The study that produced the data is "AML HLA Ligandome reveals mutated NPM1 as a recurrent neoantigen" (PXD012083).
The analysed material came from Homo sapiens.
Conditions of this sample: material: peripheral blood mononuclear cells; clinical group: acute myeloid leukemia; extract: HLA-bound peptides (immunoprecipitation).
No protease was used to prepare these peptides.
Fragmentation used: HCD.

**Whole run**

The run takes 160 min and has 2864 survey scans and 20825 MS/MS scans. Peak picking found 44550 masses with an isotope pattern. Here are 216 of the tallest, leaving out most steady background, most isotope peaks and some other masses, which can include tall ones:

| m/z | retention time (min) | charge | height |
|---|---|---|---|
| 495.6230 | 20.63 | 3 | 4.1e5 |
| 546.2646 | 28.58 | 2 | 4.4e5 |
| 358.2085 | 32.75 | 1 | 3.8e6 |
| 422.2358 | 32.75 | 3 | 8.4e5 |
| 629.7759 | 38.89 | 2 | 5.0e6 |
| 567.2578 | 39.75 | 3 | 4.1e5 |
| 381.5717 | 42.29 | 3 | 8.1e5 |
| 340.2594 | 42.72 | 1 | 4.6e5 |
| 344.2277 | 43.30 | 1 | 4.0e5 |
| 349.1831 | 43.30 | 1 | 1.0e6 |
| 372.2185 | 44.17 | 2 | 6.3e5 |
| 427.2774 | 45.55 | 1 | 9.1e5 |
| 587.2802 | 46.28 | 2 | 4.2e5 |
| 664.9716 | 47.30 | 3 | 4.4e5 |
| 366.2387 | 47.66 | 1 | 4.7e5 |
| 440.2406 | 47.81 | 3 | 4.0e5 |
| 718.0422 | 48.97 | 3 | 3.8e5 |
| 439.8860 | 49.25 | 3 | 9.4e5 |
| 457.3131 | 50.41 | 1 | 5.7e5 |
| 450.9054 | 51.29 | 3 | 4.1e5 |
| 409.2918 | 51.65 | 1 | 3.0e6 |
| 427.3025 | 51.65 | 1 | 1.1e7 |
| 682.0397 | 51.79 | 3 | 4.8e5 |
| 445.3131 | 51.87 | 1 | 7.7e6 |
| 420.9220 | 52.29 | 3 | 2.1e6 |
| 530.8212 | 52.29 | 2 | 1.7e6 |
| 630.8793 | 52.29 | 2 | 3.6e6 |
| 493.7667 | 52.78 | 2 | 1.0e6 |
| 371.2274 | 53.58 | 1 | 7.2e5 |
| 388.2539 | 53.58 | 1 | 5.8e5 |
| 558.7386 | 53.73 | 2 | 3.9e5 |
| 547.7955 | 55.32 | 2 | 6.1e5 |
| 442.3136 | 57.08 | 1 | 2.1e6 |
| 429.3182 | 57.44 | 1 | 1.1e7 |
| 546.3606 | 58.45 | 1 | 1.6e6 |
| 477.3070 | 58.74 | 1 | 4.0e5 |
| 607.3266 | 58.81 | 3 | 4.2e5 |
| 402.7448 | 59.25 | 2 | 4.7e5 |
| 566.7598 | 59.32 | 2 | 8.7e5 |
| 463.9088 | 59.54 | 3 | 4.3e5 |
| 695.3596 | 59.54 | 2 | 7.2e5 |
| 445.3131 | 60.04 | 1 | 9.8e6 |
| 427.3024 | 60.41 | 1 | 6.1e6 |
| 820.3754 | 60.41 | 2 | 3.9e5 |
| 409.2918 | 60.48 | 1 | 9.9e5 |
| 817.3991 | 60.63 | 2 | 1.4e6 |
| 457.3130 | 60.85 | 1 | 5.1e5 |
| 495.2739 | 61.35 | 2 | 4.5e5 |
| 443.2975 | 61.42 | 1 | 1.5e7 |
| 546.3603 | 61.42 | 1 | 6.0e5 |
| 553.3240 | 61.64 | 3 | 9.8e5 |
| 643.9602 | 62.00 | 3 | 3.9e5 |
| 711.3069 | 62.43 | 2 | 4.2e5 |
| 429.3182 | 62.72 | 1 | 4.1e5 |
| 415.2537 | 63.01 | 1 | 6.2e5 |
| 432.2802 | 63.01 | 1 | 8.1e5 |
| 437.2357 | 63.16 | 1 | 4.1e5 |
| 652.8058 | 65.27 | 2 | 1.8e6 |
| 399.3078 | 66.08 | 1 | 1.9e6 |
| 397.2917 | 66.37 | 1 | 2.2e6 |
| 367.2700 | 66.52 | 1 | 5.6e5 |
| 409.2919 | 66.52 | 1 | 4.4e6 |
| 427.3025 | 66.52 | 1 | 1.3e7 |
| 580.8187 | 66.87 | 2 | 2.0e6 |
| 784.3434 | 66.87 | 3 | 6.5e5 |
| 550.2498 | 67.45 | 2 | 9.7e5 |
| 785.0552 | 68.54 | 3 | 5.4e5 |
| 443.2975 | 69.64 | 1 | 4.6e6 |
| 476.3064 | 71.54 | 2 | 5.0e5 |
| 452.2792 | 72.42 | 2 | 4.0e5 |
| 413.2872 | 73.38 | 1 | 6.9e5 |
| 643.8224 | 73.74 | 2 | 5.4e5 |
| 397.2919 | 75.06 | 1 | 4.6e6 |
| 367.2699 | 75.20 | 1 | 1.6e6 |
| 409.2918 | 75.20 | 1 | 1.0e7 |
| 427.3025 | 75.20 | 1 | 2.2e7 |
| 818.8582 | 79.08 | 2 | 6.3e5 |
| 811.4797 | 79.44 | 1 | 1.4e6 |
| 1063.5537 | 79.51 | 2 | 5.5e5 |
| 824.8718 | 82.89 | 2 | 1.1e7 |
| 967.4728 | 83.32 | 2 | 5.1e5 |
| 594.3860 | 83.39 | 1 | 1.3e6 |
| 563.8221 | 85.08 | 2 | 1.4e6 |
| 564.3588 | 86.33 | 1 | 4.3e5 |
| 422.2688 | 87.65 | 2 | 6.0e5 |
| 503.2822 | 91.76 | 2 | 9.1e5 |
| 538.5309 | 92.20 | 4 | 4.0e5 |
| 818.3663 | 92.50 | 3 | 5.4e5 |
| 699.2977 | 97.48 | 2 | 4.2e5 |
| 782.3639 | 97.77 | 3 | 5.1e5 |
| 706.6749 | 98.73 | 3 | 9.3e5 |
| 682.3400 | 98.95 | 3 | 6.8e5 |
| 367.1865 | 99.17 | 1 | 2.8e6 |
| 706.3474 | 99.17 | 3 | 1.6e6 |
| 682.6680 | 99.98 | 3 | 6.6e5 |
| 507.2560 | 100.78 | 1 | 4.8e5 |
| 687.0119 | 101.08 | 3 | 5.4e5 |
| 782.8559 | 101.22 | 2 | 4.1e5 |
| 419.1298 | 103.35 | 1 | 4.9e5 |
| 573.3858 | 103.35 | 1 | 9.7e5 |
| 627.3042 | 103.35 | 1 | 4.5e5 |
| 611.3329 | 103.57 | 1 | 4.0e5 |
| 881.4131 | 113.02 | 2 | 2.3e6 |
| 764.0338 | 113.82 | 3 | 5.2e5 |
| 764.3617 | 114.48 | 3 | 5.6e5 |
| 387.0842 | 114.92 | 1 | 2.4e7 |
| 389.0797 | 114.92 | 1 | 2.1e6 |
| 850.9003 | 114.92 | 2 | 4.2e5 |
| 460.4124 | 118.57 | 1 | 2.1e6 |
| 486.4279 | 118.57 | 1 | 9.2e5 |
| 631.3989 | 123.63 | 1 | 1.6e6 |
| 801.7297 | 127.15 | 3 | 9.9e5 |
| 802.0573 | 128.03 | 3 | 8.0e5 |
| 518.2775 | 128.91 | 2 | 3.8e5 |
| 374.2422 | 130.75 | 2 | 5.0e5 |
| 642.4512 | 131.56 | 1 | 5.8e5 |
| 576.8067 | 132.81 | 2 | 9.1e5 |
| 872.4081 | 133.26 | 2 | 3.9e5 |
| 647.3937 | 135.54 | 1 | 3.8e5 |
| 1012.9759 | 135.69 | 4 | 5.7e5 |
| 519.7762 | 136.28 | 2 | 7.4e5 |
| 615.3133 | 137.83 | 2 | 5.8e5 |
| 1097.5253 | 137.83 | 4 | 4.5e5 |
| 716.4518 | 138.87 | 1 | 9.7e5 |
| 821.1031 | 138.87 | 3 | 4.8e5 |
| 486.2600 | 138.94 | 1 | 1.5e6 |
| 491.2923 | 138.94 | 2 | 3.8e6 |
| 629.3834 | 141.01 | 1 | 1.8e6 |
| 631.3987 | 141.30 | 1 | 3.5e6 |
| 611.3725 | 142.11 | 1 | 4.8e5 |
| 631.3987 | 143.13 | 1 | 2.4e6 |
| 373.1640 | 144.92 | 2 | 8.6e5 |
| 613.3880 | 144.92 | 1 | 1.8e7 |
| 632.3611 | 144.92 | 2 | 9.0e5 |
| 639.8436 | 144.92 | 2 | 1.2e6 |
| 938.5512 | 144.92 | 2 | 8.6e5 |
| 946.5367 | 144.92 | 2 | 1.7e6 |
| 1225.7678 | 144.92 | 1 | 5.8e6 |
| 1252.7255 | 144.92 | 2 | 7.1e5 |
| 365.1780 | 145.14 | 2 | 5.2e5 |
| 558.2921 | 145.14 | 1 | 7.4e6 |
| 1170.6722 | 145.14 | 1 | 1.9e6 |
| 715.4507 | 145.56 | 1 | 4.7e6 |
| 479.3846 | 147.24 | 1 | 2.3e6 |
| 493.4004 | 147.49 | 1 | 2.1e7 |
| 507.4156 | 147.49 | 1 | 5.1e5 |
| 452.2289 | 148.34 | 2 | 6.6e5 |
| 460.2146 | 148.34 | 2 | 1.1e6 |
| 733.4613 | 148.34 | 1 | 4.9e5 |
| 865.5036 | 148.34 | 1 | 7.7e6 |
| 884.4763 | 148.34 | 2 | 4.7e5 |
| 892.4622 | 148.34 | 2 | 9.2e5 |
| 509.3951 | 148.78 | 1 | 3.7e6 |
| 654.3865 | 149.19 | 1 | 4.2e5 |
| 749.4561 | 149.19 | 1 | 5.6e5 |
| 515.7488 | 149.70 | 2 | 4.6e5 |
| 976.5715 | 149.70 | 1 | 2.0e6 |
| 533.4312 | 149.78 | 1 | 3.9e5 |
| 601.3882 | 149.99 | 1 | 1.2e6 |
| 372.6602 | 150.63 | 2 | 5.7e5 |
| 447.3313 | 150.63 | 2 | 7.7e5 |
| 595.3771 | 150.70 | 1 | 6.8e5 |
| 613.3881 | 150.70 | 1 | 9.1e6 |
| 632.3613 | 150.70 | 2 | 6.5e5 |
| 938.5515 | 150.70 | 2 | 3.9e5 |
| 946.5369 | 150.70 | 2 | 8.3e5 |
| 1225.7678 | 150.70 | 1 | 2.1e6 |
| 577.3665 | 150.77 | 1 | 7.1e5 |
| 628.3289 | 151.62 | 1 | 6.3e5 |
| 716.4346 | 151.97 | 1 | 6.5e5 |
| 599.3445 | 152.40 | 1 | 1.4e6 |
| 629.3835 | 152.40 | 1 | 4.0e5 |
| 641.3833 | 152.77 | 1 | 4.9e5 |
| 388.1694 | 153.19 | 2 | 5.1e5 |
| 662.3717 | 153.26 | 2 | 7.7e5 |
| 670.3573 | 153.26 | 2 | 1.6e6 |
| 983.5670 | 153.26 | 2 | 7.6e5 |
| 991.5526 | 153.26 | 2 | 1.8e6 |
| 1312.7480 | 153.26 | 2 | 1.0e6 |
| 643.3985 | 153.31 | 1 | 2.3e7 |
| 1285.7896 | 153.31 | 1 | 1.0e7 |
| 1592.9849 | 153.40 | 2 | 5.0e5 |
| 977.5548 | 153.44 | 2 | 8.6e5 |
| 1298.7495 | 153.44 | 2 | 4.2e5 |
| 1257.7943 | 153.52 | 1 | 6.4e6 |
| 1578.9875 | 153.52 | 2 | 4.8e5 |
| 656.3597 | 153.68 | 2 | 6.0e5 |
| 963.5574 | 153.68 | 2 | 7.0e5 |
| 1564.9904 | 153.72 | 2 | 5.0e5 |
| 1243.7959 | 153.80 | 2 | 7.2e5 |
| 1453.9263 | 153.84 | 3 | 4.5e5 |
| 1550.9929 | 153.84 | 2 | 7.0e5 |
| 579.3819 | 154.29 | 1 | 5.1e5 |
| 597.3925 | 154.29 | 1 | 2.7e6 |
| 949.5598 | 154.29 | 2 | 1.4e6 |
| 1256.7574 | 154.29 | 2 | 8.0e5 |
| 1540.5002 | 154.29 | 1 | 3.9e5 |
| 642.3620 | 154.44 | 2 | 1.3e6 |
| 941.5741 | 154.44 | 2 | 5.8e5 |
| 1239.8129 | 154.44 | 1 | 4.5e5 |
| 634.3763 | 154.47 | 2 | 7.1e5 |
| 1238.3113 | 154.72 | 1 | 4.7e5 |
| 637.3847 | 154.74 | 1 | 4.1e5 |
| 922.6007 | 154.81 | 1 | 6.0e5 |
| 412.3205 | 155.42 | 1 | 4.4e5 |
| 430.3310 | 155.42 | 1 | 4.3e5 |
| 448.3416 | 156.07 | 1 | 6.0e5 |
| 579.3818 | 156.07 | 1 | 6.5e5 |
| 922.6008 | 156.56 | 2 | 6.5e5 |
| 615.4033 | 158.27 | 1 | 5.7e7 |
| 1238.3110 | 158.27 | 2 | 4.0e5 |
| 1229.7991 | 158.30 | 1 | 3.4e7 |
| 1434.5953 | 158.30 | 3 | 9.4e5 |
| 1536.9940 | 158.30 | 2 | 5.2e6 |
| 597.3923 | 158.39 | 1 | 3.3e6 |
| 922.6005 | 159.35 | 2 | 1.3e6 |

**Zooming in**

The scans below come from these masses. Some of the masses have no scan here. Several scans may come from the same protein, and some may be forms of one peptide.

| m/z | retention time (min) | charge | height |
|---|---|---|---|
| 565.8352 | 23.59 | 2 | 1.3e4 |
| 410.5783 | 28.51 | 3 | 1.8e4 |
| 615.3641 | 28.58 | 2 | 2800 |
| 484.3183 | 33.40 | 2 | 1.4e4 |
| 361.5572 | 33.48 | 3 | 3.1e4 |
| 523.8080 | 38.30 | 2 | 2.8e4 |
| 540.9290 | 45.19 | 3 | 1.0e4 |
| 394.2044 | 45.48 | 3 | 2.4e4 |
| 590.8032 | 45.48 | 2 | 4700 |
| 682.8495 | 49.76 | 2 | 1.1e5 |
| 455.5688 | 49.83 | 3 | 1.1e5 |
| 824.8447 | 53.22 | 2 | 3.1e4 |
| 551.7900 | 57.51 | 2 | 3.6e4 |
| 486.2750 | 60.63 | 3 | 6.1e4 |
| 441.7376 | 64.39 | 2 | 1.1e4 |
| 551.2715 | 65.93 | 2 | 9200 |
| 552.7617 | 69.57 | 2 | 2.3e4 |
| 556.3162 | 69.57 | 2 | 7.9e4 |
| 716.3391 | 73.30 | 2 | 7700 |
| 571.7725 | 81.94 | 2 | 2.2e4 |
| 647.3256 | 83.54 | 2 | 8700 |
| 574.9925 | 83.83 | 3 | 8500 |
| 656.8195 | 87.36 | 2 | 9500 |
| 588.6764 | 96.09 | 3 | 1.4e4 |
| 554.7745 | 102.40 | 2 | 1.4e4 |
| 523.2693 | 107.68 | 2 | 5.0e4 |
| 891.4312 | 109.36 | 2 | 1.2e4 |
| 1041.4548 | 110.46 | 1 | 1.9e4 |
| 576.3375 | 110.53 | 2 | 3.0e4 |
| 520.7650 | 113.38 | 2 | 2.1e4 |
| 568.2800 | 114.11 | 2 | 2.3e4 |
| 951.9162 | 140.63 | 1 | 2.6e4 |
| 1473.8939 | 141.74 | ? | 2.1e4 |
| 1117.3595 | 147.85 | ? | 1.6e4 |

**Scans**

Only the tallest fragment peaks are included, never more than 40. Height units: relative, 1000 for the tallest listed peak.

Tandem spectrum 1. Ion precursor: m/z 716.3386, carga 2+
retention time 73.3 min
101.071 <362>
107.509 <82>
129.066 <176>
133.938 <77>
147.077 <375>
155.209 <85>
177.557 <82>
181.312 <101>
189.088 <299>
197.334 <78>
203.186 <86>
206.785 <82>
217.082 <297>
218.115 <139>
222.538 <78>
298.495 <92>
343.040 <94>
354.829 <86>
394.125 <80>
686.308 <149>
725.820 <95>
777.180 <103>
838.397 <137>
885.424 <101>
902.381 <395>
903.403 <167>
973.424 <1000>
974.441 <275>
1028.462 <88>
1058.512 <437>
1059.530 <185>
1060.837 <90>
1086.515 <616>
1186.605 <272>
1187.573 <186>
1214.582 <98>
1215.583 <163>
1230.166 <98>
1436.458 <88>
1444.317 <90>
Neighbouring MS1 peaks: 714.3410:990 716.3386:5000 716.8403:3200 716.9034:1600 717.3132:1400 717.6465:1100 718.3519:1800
Fragment matches: {"b9": 973.424, "b10": 1086.515, "a10": 1058.512, "b8": 902.381, "y2": 147.077, "immonium Q": 101.071, "a2": 189.088, "b2": 217.082, "y2-H2O": 129.066, "y12": 1215.583, "y3": 218.115, "b11": 1214.582}
Best candidate: SELDDRADALQAGA
Est. probability: 0.90

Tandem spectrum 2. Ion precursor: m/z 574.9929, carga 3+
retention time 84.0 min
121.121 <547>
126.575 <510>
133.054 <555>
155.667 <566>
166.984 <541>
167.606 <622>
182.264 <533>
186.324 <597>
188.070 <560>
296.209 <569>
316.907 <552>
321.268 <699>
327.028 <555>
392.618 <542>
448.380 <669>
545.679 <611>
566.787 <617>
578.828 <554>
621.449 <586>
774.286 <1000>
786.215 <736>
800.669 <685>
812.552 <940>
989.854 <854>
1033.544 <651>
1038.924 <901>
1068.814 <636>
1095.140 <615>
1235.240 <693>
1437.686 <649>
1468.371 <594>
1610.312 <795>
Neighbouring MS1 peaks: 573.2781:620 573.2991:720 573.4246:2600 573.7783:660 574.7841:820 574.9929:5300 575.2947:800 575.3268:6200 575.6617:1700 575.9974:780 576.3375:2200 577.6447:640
Fragment matches: no ion series assigned
Best candidate: no peptide assigned

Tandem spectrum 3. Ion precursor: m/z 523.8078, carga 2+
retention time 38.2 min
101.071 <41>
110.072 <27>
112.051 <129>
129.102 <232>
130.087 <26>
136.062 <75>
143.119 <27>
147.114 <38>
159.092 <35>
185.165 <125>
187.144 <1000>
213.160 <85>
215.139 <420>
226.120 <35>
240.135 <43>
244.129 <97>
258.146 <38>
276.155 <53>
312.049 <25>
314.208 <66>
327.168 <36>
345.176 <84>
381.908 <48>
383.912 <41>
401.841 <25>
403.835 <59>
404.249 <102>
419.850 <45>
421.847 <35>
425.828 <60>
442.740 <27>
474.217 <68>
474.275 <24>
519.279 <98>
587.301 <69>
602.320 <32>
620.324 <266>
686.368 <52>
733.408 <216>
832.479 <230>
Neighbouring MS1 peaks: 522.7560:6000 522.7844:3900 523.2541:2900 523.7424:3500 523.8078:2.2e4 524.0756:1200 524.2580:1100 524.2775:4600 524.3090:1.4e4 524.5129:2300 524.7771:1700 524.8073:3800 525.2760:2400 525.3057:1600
Fragment matches: {"a2": 187.144, "b2": 215.139, "y5": 620.324, "y1-H2O": 129.102, "y7": 832.479, "y6": 733.408, "internal-LV-CO": 185.165, "y3": 404.249, "y4": 519.279, "internal-DK": 244.129, "internal-LV": 213.160, "internal-TDK": 345.176, "internal-TDKE": 474.217, "b3": 314.208, "y2": 276.155, "y2-H2O": 258.146, "y1": 147.114, "internal-TDK-H2O": 327.168, "y5-H2O": 602.320, "y1-NH3": 130.087}
Best candidate: TLVITDKEK
Est. probability: 0.99

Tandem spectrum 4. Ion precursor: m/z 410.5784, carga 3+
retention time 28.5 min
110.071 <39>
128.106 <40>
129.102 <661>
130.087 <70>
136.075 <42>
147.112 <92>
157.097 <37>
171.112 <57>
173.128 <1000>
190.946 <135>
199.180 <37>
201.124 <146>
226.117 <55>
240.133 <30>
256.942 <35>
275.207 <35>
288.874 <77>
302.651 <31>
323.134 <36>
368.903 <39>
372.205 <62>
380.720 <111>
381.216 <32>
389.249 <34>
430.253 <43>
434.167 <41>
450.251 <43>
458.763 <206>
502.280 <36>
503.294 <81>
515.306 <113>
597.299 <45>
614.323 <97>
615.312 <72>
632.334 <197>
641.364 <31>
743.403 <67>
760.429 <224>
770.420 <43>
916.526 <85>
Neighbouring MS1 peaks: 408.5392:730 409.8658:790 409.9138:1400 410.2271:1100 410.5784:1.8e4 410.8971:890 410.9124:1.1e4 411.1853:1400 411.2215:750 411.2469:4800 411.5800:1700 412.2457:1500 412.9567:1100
Fragment matches: {"a2": 173.128, "y1-H2O": 129.102, "y6": 760.429, "y8++": 458.763, "y5": 632.334, "b2": 201.124, "y9++": 515.306, "y6++": 380.720, "y5-H2O": 614.323, "y1": 147.112, "y8": 916.526, "y4": 503.294, "y5-NH3": 615.312, "y1-NH3": 130.087, "y6-NH3": 743.403, "y6-NH3++": 372.205, "internal-LG": 171.112, "y8-NH3++": 450.251, "y7++": 430.253, "internal-GV": 157.097, "y2": 275.207, "y3": 389.249}
Best candidate: SLLGVKENNKK
Est. probability: 0.99

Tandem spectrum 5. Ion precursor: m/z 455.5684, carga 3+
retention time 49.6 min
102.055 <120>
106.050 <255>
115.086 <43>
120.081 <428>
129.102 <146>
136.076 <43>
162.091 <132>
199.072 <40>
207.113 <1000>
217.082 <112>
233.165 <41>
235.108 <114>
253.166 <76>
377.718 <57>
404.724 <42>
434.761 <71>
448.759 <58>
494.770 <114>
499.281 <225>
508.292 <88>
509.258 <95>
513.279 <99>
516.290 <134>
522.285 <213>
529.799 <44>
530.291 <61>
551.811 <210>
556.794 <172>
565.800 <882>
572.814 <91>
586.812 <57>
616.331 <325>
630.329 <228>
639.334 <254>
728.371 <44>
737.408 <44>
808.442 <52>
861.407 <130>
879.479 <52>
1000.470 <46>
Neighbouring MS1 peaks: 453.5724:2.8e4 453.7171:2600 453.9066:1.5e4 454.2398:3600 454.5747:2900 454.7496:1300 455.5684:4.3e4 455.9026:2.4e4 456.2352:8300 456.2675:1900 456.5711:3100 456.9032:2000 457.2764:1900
Fragment matches: {"a2": 207.113, "immonium F": 120.081, "y1": 106.050, "y11++": 639.334, "b11++": 630.329, "y8": 861.407, "immonium E": 102.055, "b8++": 494.770, "b2": 235.108, "y2-H2O": 217.082, "y9++": 509.258, "b9++": 530.291}
Best candidate: SFLRAQERAAES
Est. probability: 0.99

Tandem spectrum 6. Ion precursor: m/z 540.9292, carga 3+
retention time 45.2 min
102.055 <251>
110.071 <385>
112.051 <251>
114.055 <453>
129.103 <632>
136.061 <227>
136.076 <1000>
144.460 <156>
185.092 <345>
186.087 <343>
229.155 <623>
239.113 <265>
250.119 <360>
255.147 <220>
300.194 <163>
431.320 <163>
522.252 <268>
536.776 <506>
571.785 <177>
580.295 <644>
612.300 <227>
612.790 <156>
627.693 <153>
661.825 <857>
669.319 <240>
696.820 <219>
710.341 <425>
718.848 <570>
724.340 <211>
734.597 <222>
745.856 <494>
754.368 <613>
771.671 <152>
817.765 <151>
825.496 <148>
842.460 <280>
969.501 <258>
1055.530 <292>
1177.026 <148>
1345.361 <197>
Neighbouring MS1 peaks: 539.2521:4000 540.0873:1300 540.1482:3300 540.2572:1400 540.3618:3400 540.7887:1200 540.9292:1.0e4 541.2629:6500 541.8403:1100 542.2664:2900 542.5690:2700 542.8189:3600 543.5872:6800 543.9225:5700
Fragment matches: {"immonium Y": 136.076, "y11++": 661.825, "y10++": 580.295, "y13++": 754.368, "y12++": 718.848, "y9++": 536.776, "y13-NH3++": 745.856, "b1": 114.055, "y12-NH3++": 710.341, "immonium H": 110.071, "b2": 185.092, "internal-AN": 186.087, "y9-NH3": 1055.530, "immonium E": 102.055, "y2": 255.147, "y10-NH3++": 571.785}
Best candidate: (ac)-AANYSSTSTRREHV
Est. probability: 0.90

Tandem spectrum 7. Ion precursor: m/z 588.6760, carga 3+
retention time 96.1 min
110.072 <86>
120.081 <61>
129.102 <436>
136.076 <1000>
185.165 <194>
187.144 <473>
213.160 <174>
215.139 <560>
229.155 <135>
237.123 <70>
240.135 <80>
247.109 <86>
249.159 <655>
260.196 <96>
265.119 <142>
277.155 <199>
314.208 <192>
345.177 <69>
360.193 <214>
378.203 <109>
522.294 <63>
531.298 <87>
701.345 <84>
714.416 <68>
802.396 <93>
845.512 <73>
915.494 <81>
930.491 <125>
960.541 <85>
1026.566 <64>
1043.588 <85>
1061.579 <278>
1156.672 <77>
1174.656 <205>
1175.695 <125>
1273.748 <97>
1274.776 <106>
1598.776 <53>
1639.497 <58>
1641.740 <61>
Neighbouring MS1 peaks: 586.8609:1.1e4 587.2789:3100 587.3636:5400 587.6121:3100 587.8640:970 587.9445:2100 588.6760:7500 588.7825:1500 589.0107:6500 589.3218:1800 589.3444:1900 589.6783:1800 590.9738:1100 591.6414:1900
Fragment matches: {"immonium Y": 136.076, "a2": 249.159, "internal-TL": 215.139, "internal-TL-CO": 187.144, "y9": 1061.579, "b3-H2O": 360.193, "y10": 1174.656, "b2": 277.155, "internal-LV-CO": 185.165, "internal-TLV": 314.208, "internal-LV": 213.160, "internal-YT": 265.119, "b3": 378.203, "y11": 1273.748, "y2": 260.196, "y9++": 531.298, "internal-YT-H2O": 247.109, "y9-H2O": 1043.588, "y8": 960.541, "y10-H2O": 1156.672, "y7": 845.512, "internal-YT-CO": 237.123, "internal-TDK": 345.177, "y9-H2O++": 522.294}
Best candidate: LYTLVITDKEKAEKL
Est. probability: 0.99

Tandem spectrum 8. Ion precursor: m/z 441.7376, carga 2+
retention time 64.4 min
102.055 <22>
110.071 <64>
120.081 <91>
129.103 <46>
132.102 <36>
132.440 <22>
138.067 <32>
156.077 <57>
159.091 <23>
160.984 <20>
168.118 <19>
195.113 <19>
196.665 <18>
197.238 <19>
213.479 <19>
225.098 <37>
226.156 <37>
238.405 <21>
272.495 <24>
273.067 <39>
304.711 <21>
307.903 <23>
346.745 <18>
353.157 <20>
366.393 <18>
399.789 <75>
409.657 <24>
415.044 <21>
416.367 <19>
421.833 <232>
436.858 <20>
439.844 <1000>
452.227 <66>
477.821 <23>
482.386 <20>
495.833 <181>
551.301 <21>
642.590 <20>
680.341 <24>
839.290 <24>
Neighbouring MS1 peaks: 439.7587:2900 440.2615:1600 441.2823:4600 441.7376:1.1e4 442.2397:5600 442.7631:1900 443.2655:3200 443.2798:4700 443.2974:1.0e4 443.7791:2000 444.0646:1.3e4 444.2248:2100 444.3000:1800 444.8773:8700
Fragment matches: {"b5": 452.227, "immonium H": 110.071, "b2": 225.098, "y1": 132.102, "b7": 680.341, "immonium E": 102.055, "b6": 551.301, "b4": 353.157}
Best candidate: HSAGVVEAL
Est. probability: 0.90

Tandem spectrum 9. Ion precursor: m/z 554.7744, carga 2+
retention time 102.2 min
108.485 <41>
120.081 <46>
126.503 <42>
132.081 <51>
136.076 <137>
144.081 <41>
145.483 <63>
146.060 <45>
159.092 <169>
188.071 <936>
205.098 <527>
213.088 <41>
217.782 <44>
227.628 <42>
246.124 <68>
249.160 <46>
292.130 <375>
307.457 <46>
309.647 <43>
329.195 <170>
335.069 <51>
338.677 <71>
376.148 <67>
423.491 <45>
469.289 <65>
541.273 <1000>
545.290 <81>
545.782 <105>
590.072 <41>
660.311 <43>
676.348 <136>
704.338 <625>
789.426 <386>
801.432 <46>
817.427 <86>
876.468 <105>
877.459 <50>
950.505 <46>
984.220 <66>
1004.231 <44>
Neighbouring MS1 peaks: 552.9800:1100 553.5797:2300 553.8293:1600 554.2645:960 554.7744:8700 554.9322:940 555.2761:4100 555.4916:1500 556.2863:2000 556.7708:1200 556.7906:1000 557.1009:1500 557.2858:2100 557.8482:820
Fragment matches: {"b5": 541.273, "b6": 704.338, "y1": 205.098, "a7": 789.426, "y2": 292.130, "b3": 329.195, "immonium W": 159.092, "immonium Y": 136.076, "b7": 817.427, "internal-PD": 213.088}
Best candidate: ATRPDYISW
Est. probability: 0.99

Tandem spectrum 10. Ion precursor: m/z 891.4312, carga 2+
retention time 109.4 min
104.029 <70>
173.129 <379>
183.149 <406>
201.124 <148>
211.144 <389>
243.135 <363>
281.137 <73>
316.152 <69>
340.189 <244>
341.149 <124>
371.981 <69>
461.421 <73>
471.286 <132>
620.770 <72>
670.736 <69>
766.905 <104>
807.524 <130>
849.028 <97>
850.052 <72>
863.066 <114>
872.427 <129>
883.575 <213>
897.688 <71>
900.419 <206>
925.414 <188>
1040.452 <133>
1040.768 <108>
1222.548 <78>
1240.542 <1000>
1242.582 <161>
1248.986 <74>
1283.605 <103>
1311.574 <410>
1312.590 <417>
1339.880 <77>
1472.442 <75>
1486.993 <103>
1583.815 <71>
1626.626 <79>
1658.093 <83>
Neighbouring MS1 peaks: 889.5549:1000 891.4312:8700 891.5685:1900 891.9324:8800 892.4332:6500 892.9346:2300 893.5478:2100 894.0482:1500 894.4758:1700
Fragment matches: {"b12": 1240.542, "b13": 1311.574, "internal-PL-CO": 183.149, "internal-PL": 211.144, "a2": 173.129, "y2-H2O": 243.135, "internal-PLE": 340.189, "b8": 900.419, "b2": 201.124, "y4": 471.286, "internal-PGAD": 341.149, "b12-H2O": 1222.548, "b12++": 620.770, "b3": 316.152}
Best candidate: SLDSPDREPGADAPLEL
Est. probability: 0.90

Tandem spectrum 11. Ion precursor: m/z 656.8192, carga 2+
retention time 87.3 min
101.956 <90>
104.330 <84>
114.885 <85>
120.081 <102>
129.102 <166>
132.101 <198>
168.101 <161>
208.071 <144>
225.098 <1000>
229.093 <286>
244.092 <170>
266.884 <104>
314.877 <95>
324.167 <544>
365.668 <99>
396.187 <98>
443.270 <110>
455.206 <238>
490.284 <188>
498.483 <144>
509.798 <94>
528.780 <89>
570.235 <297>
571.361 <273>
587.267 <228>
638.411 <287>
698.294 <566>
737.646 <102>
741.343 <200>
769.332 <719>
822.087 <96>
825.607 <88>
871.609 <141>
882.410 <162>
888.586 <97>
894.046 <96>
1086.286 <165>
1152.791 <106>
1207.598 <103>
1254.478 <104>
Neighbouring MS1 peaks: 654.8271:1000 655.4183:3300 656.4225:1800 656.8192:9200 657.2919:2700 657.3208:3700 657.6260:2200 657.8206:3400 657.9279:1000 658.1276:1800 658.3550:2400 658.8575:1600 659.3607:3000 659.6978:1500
Fragment matches: {"b2": 225.098, "b7": 769.332, "b6": 698.294, "b3": 324.167, "b5": 570.235, "internal-NN": 229.093, "b4": 455.206, "y1": 132.101, "internal-DQ": 244.092, "b8": 882.410, "y11-H2O": 1207.598}
Best candidate: SHVMDQAINNAI
Est. probability: 0.99

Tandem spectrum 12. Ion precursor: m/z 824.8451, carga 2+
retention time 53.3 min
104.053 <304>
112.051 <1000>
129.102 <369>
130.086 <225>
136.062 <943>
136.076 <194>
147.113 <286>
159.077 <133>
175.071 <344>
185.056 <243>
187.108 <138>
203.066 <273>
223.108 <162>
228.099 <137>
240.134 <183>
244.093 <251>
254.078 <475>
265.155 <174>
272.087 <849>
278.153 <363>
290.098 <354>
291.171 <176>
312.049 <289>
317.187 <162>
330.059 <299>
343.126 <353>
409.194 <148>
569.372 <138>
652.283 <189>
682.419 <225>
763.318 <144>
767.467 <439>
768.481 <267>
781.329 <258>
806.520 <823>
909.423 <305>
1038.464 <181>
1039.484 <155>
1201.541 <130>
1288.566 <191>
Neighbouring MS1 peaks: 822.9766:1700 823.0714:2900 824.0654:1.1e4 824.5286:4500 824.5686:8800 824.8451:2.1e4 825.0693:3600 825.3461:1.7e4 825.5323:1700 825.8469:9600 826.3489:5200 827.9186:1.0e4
Fragment matches: {"b3-H2O": 272.087, "y1-H2O": 129.102, "y2": 278.153, "b3": 290.098, "b4-H2O": 343.126, "a2": 175.071, "y7": 909.423, "immonium M": 104.053, "y1": 147.113, "b2": 203.066, "y6": 781.329, "internal-EN": 244.093, "b2-H2O": 185.056, "y1-NH3": 130.086, "immonium Y": 136.076, "y10": 1288.566, "y5": 652.283, "y8": 1038.464, "y3": 409.194, "y6-H2O": 763.318, "internal-SA": 159.077, "y9": 1201.541}
Best candidate: DSSASYEKENEMMK
Est. probability: 0.99

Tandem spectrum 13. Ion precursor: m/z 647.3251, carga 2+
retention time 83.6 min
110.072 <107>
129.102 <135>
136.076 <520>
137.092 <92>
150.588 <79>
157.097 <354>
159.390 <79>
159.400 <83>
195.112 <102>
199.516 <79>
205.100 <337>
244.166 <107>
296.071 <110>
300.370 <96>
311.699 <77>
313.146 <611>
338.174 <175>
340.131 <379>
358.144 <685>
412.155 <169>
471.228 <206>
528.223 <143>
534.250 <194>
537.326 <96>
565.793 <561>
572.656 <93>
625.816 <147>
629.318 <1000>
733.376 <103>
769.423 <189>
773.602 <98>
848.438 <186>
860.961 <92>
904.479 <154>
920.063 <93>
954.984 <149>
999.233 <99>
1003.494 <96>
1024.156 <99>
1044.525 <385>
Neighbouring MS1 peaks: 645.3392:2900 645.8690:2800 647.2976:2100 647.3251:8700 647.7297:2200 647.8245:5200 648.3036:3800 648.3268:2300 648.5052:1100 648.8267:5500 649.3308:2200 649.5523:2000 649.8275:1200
Fragment matches: no ion series assigned
Best candidate: no confident match

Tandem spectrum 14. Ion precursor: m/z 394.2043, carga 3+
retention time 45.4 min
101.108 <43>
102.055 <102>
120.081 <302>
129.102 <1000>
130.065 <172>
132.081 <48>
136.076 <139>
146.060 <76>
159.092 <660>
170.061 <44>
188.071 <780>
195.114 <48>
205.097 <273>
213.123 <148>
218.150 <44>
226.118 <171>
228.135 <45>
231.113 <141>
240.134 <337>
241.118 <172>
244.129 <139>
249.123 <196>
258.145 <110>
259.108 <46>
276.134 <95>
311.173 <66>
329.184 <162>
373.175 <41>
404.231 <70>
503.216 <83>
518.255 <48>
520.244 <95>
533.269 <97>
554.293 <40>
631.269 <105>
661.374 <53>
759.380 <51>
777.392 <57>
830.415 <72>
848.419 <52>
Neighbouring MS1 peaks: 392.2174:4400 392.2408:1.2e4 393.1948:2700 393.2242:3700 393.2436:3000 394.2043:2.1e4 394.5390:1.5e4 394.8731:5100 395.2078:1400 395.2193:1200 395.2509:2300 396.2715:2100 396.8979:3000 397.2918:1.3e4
Fragment matches: {"immonium W": 159.092, "b2-H2O": 240.134, "immonium F": 120.081, "y1": 205.097, "b2-NH3": 241.118, "internal-EKA": 329.184, "b2": 258.145, "immonium E": 102.055, "y4": 533.269, "b4": 520.244, "y2": 276.134, "b4-NH3": 503.216, "y3": 404.231, "internal-EKA-H2O": 311.173, "b6": 777.392, "y5": 661.374, "b6-H2O": 759.380, "a1": 101.108, "internal-DKE": 373.175}
Best candidate: KEFDKEKAW
Est. probability: 0.99

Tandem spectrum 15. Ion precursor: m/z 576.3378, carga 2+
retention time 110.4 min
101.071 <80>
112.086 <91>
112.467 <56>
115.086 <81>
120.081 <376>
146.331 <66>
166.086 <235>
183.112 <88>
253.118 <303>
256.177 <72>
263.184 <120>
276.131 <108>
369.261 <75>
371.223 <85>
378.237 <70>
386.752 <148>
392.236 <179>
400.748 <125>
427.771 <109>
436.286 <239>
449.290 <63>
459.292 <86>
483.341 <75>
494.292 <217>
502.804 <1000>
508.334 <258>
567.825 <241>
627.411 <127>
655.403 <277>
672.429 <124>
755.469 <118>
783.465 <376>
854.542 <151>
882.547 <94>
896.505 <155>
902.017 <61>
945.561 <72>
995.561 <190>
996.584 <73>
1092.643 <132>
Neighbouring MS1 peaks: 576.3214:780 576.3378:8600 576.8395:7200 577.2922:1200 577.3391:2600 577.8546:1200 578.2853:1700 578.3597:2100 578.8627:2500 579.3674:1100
Fragment matches: {"immonium F": 120.081, "b6-NH3": 783.465, "y2": 253.118, "b5-NH3": 655.403, "b4-NH3": 508.334, "precursor-NH3++": 567.825, "y1": 166.086, "y8": 995.561, "b6-NH3++": 392.236, "y7": 896.505, "b6++": 400.748, "b5": 672.429, "b4++": 263.184, "immonium R-NH3": 112.086, "immonium Q": 101.071, "b3": 369.261, "b2": 256.177}
Best candidate: RVLRFQVSF
Est. probability: 0.99

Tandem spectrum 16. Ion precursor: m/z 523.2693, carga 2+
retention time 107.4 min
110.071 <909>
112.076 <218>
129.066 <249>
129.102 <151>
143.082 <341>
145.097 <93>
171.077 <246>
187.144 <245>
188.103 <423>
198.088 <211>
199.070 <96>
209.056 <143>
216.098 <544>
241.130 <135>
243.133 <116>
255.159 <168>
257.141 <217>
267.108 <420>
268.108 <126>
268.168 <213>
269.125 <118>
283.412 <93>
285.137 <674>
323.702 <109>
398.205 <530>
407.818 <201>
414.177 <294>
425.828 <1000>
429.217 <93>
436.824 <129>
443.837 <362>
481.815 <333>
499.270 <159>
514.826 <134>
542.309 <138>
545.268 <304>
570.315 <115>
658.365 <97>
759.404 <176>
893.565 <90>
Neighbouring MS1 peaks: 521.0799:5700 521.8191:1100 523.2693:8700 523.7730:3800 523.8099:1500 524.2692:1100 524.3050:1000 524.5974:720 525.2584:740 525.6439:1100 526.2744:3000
Fragment matches: {"immonium H": 110.071, "b2": 216.098, "y3": 398.205, "a2": 188.103, "y4": 545.268, "internal-FHE": 414.177, "b2-H2O": 198.088, "y6": 759.404, "internal-TIFH": 499.270, "b3-H2O": 269.125, "y2-H2O": 243.133, "y5": 658.365, "b2-NH3": 199.070}
Best candidate: NTATIFHEL
Est. probability: 0.99

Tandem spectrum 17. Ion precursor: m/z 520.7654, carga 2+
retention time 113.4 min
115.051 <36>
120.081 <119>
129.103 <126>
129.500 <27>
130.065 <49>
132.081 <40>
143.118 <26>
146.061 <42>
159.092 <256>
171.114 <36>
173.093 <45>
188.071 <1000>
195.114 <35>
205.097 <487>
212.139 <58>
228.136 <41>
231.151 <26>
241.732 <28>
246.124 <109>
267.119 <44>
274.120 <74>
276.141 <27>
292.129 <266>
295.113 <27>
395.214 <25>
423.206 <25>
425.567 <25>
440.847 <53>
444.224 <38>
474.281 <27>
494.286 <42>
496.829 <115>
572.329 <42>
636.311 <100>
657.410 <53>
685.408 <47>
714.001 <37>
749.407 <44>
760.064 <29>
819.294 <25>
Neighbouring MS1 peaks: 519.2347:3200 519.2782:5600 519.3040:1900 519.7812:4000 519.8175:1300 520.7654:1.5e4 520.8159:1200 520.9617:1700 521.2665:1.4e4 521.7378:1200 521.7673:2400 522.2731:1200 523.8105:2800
Fragment matches: {"y1": 205.097, "y2": 292.129, "immonium W": 159.092, "immonium F": 120.081, "b6": 636.311, "y2-H2O": 274.120, "b2-CH4SO": 212.139, "b7-CH4SO": 685.408, "b7": 749.407, "internal-GGL": 228.136, "y4-H2O": 444.224, "b2": 276.141, "a3": 395.214, "b3": 423.206}
Best candidate: KM(ox)FVGGLSW
Est. probability: 0.99

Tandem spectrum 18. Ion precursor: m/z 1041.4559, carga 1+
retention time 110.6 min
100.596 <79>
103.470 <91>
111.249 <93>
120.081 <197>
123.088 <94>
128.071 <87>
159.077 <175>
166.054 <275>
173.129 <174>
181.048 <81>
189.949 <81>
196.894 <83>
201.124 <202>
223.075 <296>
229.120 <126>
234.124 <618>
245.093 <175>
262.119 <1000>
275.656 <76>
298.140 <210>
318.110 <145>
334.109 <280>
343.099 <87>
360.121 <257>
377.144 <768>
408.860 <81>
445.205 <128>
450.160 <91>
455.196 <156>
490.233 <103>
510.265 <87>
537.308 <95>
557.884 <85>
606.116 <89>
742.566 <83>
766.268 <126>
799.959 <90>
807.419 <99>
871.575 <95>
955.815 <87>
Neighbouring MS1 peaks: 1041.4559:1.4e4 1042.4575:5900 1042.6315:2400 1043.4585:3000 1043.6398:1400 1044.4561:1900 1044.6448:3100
Fragment matches: {"b2": 262.119, "b3": 377.144, "a2": 234.124, "y2": 223.075, "y3-H2O": 334.109, "y1": 166.054, "internal-LS": 201.124, "immonium F": 120.081, "y2-CH4SO": 159.077, "internal-LS-CO": 173.129, "internal-DL": 229.120, "b4": 490.233}
Best candidate: NFDLSIEGM(ox)
Est. probability: 0.99

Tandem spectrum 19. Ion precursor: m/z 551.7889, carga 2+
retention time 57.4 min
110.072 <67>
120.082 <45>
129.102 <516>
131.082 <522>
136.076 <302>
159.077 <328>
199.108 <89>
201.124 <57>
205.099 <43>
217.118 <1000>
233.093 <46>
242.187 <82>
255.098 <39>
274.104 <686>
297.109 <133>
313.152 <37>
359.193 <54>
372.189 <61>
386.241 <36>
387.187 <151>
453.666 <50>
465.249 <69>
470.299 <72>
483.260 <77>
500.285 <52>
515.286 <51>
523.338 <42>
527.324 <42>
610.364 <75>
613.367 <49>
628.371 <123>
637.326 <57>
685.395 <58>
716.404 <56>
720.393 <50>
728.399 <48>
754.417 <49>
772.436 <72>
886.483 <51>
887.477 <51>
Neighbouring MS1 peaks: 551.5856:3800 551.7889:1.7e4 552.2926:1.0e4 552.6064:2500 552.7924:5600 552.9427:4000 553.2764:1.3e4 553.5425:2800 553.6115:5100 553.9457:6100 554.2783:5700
Fragment matches: {"y2": 217.118, "b3": 274.104, "a2": 131.082, "b2": 159.077, "b4": 387.187, "b6": 628.371, "y2-H2O": 199.108, "internal-LK": 242.187, "b10-H2O++": 483.260, "b6-H2O": 610.364, "internal-DLKL": 470.299, "internal-LGSN": 372.189, "b7": 685.395, "y7": 716.404, "a4": 359.193, "b5": 515.286, "b8-H2O": 754.417, "y3-H2O": 313.152, "internal-KLGS": 386.241}
Best candidate: SADLKLGSNPT
Est. probability: 0.99

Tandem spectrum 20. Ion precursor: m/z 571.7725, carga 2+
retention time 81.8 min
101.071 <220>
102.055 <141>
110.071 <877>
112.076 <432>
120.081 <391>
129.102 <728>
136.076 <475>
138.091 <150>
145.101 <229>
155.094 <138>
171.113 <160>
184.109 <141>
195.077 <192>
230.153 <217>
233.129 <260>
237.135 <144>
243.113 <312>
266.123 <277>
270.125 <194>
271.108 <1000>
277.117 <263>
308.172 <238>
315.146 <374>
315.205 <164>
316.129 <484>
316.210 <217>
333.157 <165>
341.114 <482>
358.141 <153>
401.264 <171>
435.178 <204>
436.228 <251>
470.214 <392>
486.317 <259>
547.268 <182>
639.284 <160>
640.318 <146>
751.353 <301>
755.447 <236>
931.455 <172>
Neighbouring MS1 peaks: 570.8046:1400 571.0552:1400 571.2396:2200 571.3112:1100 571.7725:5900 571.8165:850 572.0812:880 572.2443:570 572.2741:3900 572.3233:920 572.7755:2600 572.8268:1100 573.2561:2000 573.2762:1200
Fragment matches: {"immonium H": 110.071, "y2-NH3": 316.129, "immonium Y": 136.076, "y3": 470.214, "y2-H2O": 315.146, "y6-NH3": 751.353, "internal-QAVH": 436.228, "internal-AVH": 308.172, "immonium Q": 101.071, "b2-NH3": 195.077, "y7": 931.455, "y2": 333.157, "b3-NH3": 358.141, "y5": 640.318, "a2": 184.109}
Best candidate: NPYQAVHQW
Est. probability: 0.99

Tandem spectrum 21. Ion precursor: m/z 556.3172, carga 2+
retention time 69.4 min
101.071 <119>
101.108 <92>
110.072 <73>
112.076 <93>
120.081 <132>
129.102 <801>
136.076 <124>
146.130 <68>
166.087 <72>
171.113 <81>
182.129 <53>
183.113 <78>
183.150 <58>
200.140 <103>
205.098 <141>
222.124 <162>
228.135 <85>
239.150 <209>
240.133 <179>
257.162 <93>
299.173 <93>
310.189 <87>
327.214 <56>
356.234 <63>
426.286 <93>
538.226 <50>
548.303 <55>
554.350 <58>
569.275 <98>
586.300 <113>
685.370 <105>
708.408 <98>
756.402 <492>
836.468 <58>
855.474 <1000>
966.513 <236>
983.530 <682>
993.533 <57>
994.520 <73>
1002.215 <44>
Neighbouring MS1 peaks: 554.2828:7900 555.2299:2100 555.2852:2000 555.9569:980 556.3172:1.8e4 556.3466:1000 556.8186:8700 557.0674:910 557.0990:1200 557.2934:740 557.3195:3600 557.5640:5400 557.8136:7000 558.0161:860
Fragment matches: {"y7": 855.474, "y8": 983.530, "y6": 756.402, "y8-NH3": 966.513, "b2-H2O": 239.150, "b2-NH3": 240.133, "immonium F": 120.081, "immonium Y": 136.076, "immonium Q": 101.071, "y4": 586.300, "y5": 685.370, "internal-QV-CO": 200.140, "y4-NH3": 569.275, "internal-QVA": 299.173, "b2": 257.162, "internal-VAVR": 426.286, "a1": 101.108, "internal-QV": 228.135, "internal-VA": 171.113, "y1": 166.087, "b3": 356.234, "internal-AVR": 327.214}
Best candidate: KQVAVRYTF
Est. probability: 0.99

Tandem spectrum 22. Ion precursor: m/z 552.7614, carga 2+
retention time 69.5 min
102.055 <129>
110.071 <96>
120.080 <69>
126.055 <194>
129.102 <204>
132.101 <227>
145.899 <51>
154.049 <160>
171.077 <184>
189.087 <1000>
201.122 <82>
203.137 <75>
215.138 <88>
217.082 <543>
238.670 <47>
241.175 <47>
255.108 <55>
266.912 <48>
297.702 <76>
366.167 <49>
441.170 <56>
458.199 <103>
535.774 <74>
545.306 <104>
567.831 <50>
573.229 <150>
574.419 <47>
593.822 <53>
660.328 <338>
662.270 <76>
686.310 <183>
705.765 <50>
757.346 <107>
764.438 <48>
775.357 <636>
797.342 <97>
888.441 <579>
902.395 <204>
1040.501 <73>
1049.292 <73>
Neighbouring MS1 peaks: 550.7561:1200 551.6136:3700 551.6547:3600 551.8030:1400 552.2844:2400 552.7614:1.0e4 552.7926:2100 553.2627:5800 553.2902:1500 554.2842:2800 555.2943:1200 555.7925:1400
Against scan 1, this peptide measures about 327.15 Da lighter. The peaks in common include scan 1's b2 and b8. Moved by the same mass: scan 1's y12 to 888.441 (y8 here).
Fragment matches: {"a2": 189.087, "y7": 775.357, "y8": 888.441, "b2": 217.082, "y6": 660.328, "y1": 132.101, "b8": 902.395, "immonium E": 102.055, "y7-H2O": 757.346, "y5": 545.306, "internal-DDRA": 458.199, "y2": 203.137}
Best candidate: SELDDRADAL
Est. probability: 0.99

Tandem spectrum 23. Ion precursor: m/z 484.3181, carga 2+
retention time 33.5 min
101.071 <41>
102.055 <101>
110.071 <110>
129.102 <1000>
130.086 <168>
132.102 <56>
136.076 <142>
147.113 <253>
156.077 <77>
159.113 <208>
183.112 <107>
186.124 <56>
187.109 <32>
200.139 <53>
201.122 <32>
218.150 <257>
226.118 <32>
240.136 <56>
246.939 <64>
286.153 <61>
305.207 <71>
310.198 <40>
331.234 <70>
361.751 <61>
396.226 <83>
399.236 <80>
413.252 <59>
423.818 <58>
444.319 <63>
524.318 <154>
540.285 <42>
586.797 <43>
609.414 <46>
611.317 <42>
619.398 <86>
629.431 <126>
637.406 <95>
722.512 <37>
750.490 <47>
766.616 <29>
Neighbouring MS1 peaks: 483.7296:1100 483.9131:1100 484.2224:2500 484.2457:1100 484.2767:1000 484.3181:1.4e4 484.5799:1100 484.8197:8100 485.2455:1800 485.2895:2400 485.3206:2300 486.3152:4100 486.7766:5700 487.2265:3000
Fragment matches: {"y1-H2O": 129.102, "y2": 218.150, "y1": 147.113, "y1-NH3": 130.086, "b5": 524.318, "y6": 629.431, "a2": 183.112, "b6": 637.406, "b6-H2O": 619.398, "b4": 396.226, "y3": 331.234, "y4": 444.319, "y2-H2O": 200.139, "b7": 750.490, "immonium Q": 101.071, "b6-H2O++": 310.198, "y2-NH3": 201.122}
Best candidate: (pyro)-QVKGKILAK
Est. probability: 0.99

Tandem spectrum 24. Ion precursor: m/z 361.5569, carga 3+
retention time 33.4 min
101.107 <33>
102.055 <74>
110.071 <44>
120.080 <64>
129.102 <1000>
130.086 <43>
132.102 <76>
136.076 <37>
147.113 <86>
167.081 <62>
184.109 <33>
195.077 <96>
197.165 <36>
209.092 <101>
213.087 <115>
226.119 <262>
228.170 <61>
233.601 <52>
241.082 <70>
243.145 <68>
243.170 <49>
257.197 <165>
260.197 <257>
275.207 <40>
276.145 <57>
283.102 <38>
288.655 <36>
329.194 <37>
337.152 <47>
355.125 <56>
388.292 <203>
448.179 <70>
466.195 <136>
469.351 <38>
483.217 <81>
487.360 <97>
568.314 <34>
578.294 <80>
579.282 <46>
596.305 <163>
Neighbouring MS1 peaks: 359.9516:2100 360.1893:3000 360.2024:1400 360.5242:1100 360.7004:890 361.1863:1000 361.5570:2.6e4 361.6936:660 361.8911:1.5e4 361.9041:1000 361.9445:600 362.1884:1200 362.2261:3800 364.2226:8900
Fragment matches: no ion series assigned
Best candidate: unknown

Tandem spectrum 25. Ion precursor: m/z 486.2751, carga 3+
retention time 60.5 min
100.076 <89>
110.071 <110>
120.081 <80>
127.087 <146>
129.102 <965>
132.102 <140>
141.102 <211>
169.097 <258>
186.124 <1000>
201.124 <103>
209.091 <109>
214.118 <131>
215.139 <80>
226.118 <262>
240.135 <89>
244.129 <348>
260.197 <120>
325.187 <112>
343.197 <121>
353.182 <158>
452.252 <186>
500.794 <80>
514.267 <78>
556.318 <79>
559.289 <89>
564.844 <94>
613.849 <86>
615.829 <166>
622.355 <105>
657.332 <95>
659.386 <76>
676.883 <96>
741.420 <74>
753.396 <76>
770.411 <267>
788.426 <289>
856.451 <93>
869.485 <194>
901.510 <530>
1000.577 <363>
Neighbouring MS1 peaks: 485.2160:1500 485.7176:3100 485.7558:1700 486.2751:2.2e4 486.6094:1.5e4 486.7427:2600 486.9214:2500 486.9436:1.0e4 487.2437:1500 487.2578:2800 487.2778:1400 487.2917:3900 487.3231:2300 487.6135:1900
Fragment matches: {"a2": 186.124, "y7": 901.510, "y8": 1000.577, "internal-DK": 244.129, "y6": 788.426, "y6-H2O": 770.411, "y1": 132.102, "b2": 214.118, "internal-VDK": 343.197, "y2": 260.197, "y10++": 622.355, "y9++": 564.844, "y10-NH3++": 613.849, "y8++": 500.794, "y5": 659.386}
Best candidate: NVDKVLERDQKL
Est. probability: 0.99

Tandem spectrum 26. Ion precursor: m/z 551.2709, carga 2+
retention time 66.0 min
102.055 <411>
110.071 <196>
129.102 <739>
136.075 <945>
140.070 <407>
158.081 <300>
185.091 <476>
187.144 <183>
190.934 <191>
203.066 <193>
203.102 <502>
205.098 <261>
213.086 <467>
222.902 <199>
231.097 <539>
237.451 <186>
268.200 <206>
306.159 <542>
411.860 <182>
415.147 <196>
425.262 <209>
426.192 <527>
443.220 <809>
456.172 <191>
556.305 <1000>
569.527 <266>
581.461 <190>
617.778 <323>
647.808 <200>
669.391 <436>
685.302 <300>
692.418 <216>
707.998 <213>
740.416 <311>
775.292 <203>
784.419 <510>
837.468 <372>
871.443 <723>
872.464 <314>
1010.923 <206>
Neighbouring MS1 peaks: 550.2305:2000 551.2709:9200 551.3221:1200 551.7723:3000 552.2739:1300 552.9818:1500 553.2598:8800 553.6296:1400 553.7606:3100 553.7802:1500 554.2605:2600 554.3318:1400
Fragment matches: {"y4": 556.305, "y3": 443.220, "y7": 871.443, "y2": 306.159, "b2": 231.097, "y3-NH3": 426.192, "y6": 784.419, "a2": 203.102, "b2-H2O": 213.086, "y5": 669.391, "a1": 102.055, "b4-H2O": 415.147, "immonium H": 110.071, "internal-SD": 203.066}
Best candidate: ETSDILHRM
Est. probability: 0.99

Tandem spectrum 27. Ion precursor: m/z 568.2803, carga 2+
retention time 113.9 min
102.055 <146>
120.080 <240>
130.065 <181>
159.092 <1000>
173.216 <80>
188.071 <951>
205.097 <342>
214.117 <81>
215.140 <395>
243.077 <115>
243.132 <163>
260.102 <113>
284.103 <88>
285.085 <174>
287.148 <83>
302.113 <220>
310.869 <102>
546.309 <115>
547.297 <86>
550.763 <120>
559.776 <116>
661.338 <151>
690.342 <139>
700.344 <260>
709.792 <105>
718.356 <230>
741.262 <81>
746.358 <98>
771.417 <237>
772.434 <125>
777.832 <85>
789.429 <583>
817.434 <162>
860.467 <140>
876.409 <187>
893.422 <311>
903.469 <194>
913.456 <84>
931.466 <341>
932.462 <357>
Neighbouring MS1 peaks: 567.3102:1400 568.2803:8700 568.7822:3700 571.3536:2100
Fragment matches: {"immonium W": 159.092, "a7": 789.429, "a2": 215.140, "b8 iso1": 932.462, "y1": 205.097, "b8": 931.466, "y7": 893.422, "b6-H2O": 700.344, "immonium F": 120.080, "b6": 718.356, "y2-NH3": 302.113, "a8": 903.469, "y7-NH3": 876.409, "b2": 243.132, "b7": 817.434, "b5": 661.338, "a1": 102.055, "precursor-NH3++": 559.776, "b4": 546.309, "y6": 746.358, "b8-H2O": 913.456, "internal-VN": 214.117}
Best candidate: ELFRDGVNW
Est. probability: 0.99

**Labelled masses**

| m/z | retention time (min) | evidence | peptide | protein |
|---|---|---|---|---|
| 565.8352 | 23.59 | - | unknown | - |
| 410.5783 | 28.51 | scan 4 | SLLGVKENNKK | RNPS1 |
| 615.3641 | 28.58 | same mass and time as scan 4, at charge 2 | SLLGVKENNKK | RNPS1 |
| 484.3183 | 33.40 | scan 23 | (pyro)-QVKGKILAK | RPL21 |
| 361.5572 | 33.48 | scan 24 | unknown | - |
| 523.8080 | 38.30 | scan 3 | TLVITDKEK | RPL38 |
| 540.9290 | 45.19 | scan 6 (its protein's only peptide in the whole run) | (ac)-AANYSSTSTRREHV | TMEM43 (rests on one peptide) |
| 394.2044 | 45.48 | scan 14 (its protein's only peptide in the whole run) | KEFDKEKAW | MLC1 (rests on one peptide) |
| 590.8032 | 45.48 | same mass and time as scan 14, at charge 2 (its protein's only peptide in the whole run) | KEFDKEKAW | MLC1 (rests on one peptide) |
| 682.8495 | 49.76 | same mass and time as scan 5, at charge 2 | SFLRAQERAAES | RPL5 |
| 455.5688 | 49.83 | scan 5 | SFLRAQERAAES | RPL5 |
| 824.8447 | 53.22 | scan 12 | DSSASYEKENEMMK | IKZF1 |
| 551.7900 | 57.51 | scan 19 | SADLKLGSNPT | BPI |
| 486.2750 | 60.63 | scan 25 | NVDKVLERDQKL | VAMP1 (or a close relative) |
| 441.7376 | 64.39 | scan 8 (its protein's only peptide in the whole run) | HSAGVVEAL | TRANK1 (rests on one peptide) |
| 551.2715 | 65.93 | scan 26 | ETSDILHRM | TBK1 |
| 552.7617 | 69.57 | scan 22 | SELDDRADAL | VAMP1 (or a close relative) |
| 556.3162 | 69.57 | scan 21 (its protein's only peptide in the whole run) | KQVAVRYTF | PPP1R3D (rests on one peptide) |
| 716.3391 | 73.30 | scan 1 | SELDDRADALQAGA | VAMP1 (or a close relative) |
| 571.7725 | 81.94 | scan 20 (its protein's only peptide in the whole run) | NPYQAVHQW | TSPAN32 (rests on one peptide) |
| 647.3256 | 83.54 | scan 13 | unknown | - |
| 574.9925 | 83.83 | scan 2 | unknown | - |
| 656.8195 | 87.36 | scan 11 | SHVMDQAINNAI | IKZF1 |
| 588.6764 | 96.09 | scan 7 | LYTLVITDKEKAEKL | RPL38 |
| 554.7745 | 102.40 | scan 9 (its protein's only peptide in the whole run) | ATRPDYISW | TUBG1 (rests on one peptide) |
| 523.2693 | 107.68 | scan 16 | NTATIFHEL | TBK1 |
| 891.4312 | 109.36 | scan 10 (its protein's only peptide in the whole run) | SLDSPDREPGADAPLEL | ARHGEF1 (rests on one peptide) |
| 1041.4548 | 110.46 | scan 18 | NFDLSIEGM(ox) | BPI |
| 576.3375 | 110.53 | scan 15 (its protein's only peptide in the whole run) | RVLRFQVSF | CCNQ (rests on one peptide) |
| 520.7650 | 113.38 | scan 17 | KM(ox)FVGGLSW | HNRNPAB |
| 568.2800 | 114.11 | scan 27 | ELFRDGVNW | BCL2L1 (or a close relative) |
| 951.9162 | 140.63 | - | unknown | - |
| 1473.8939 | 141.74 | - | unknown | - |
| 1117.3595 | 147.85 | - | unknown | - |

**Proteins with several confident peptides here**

- Scans 1, 22 and 25: 3 peptides of Vesicle-associated membrane protein 1 (VAMP1, P23763). These scans cover residues 51-76 of its 118 residues. Each could also come from a close relative.
- Scans 3 and 7: 2 peptides of Large ribosomal subunit protein eL38 (RPL38, P63173). These scans cover residues 42-56 of its 70 residues.
- Scans 11 and 12: 2 peptides of DNA-binding protein Ikaros (IKZF1, Q13422). These scans cover residues 294-319 of its 519 residues.
- Scans 16 and 26: 2 peptides of Serine/threonine-protein kinase TBK1 (TBK1, Q9UHD2). These scans cover residues 301-309 and 330-338 of its 729 residues.
- Scans 18 and 19: 2 peptides of Bactericidal permeability-increasing protein (BPI, P17213). These scans cover residues 134-142 and 145-155 of its 487 residues.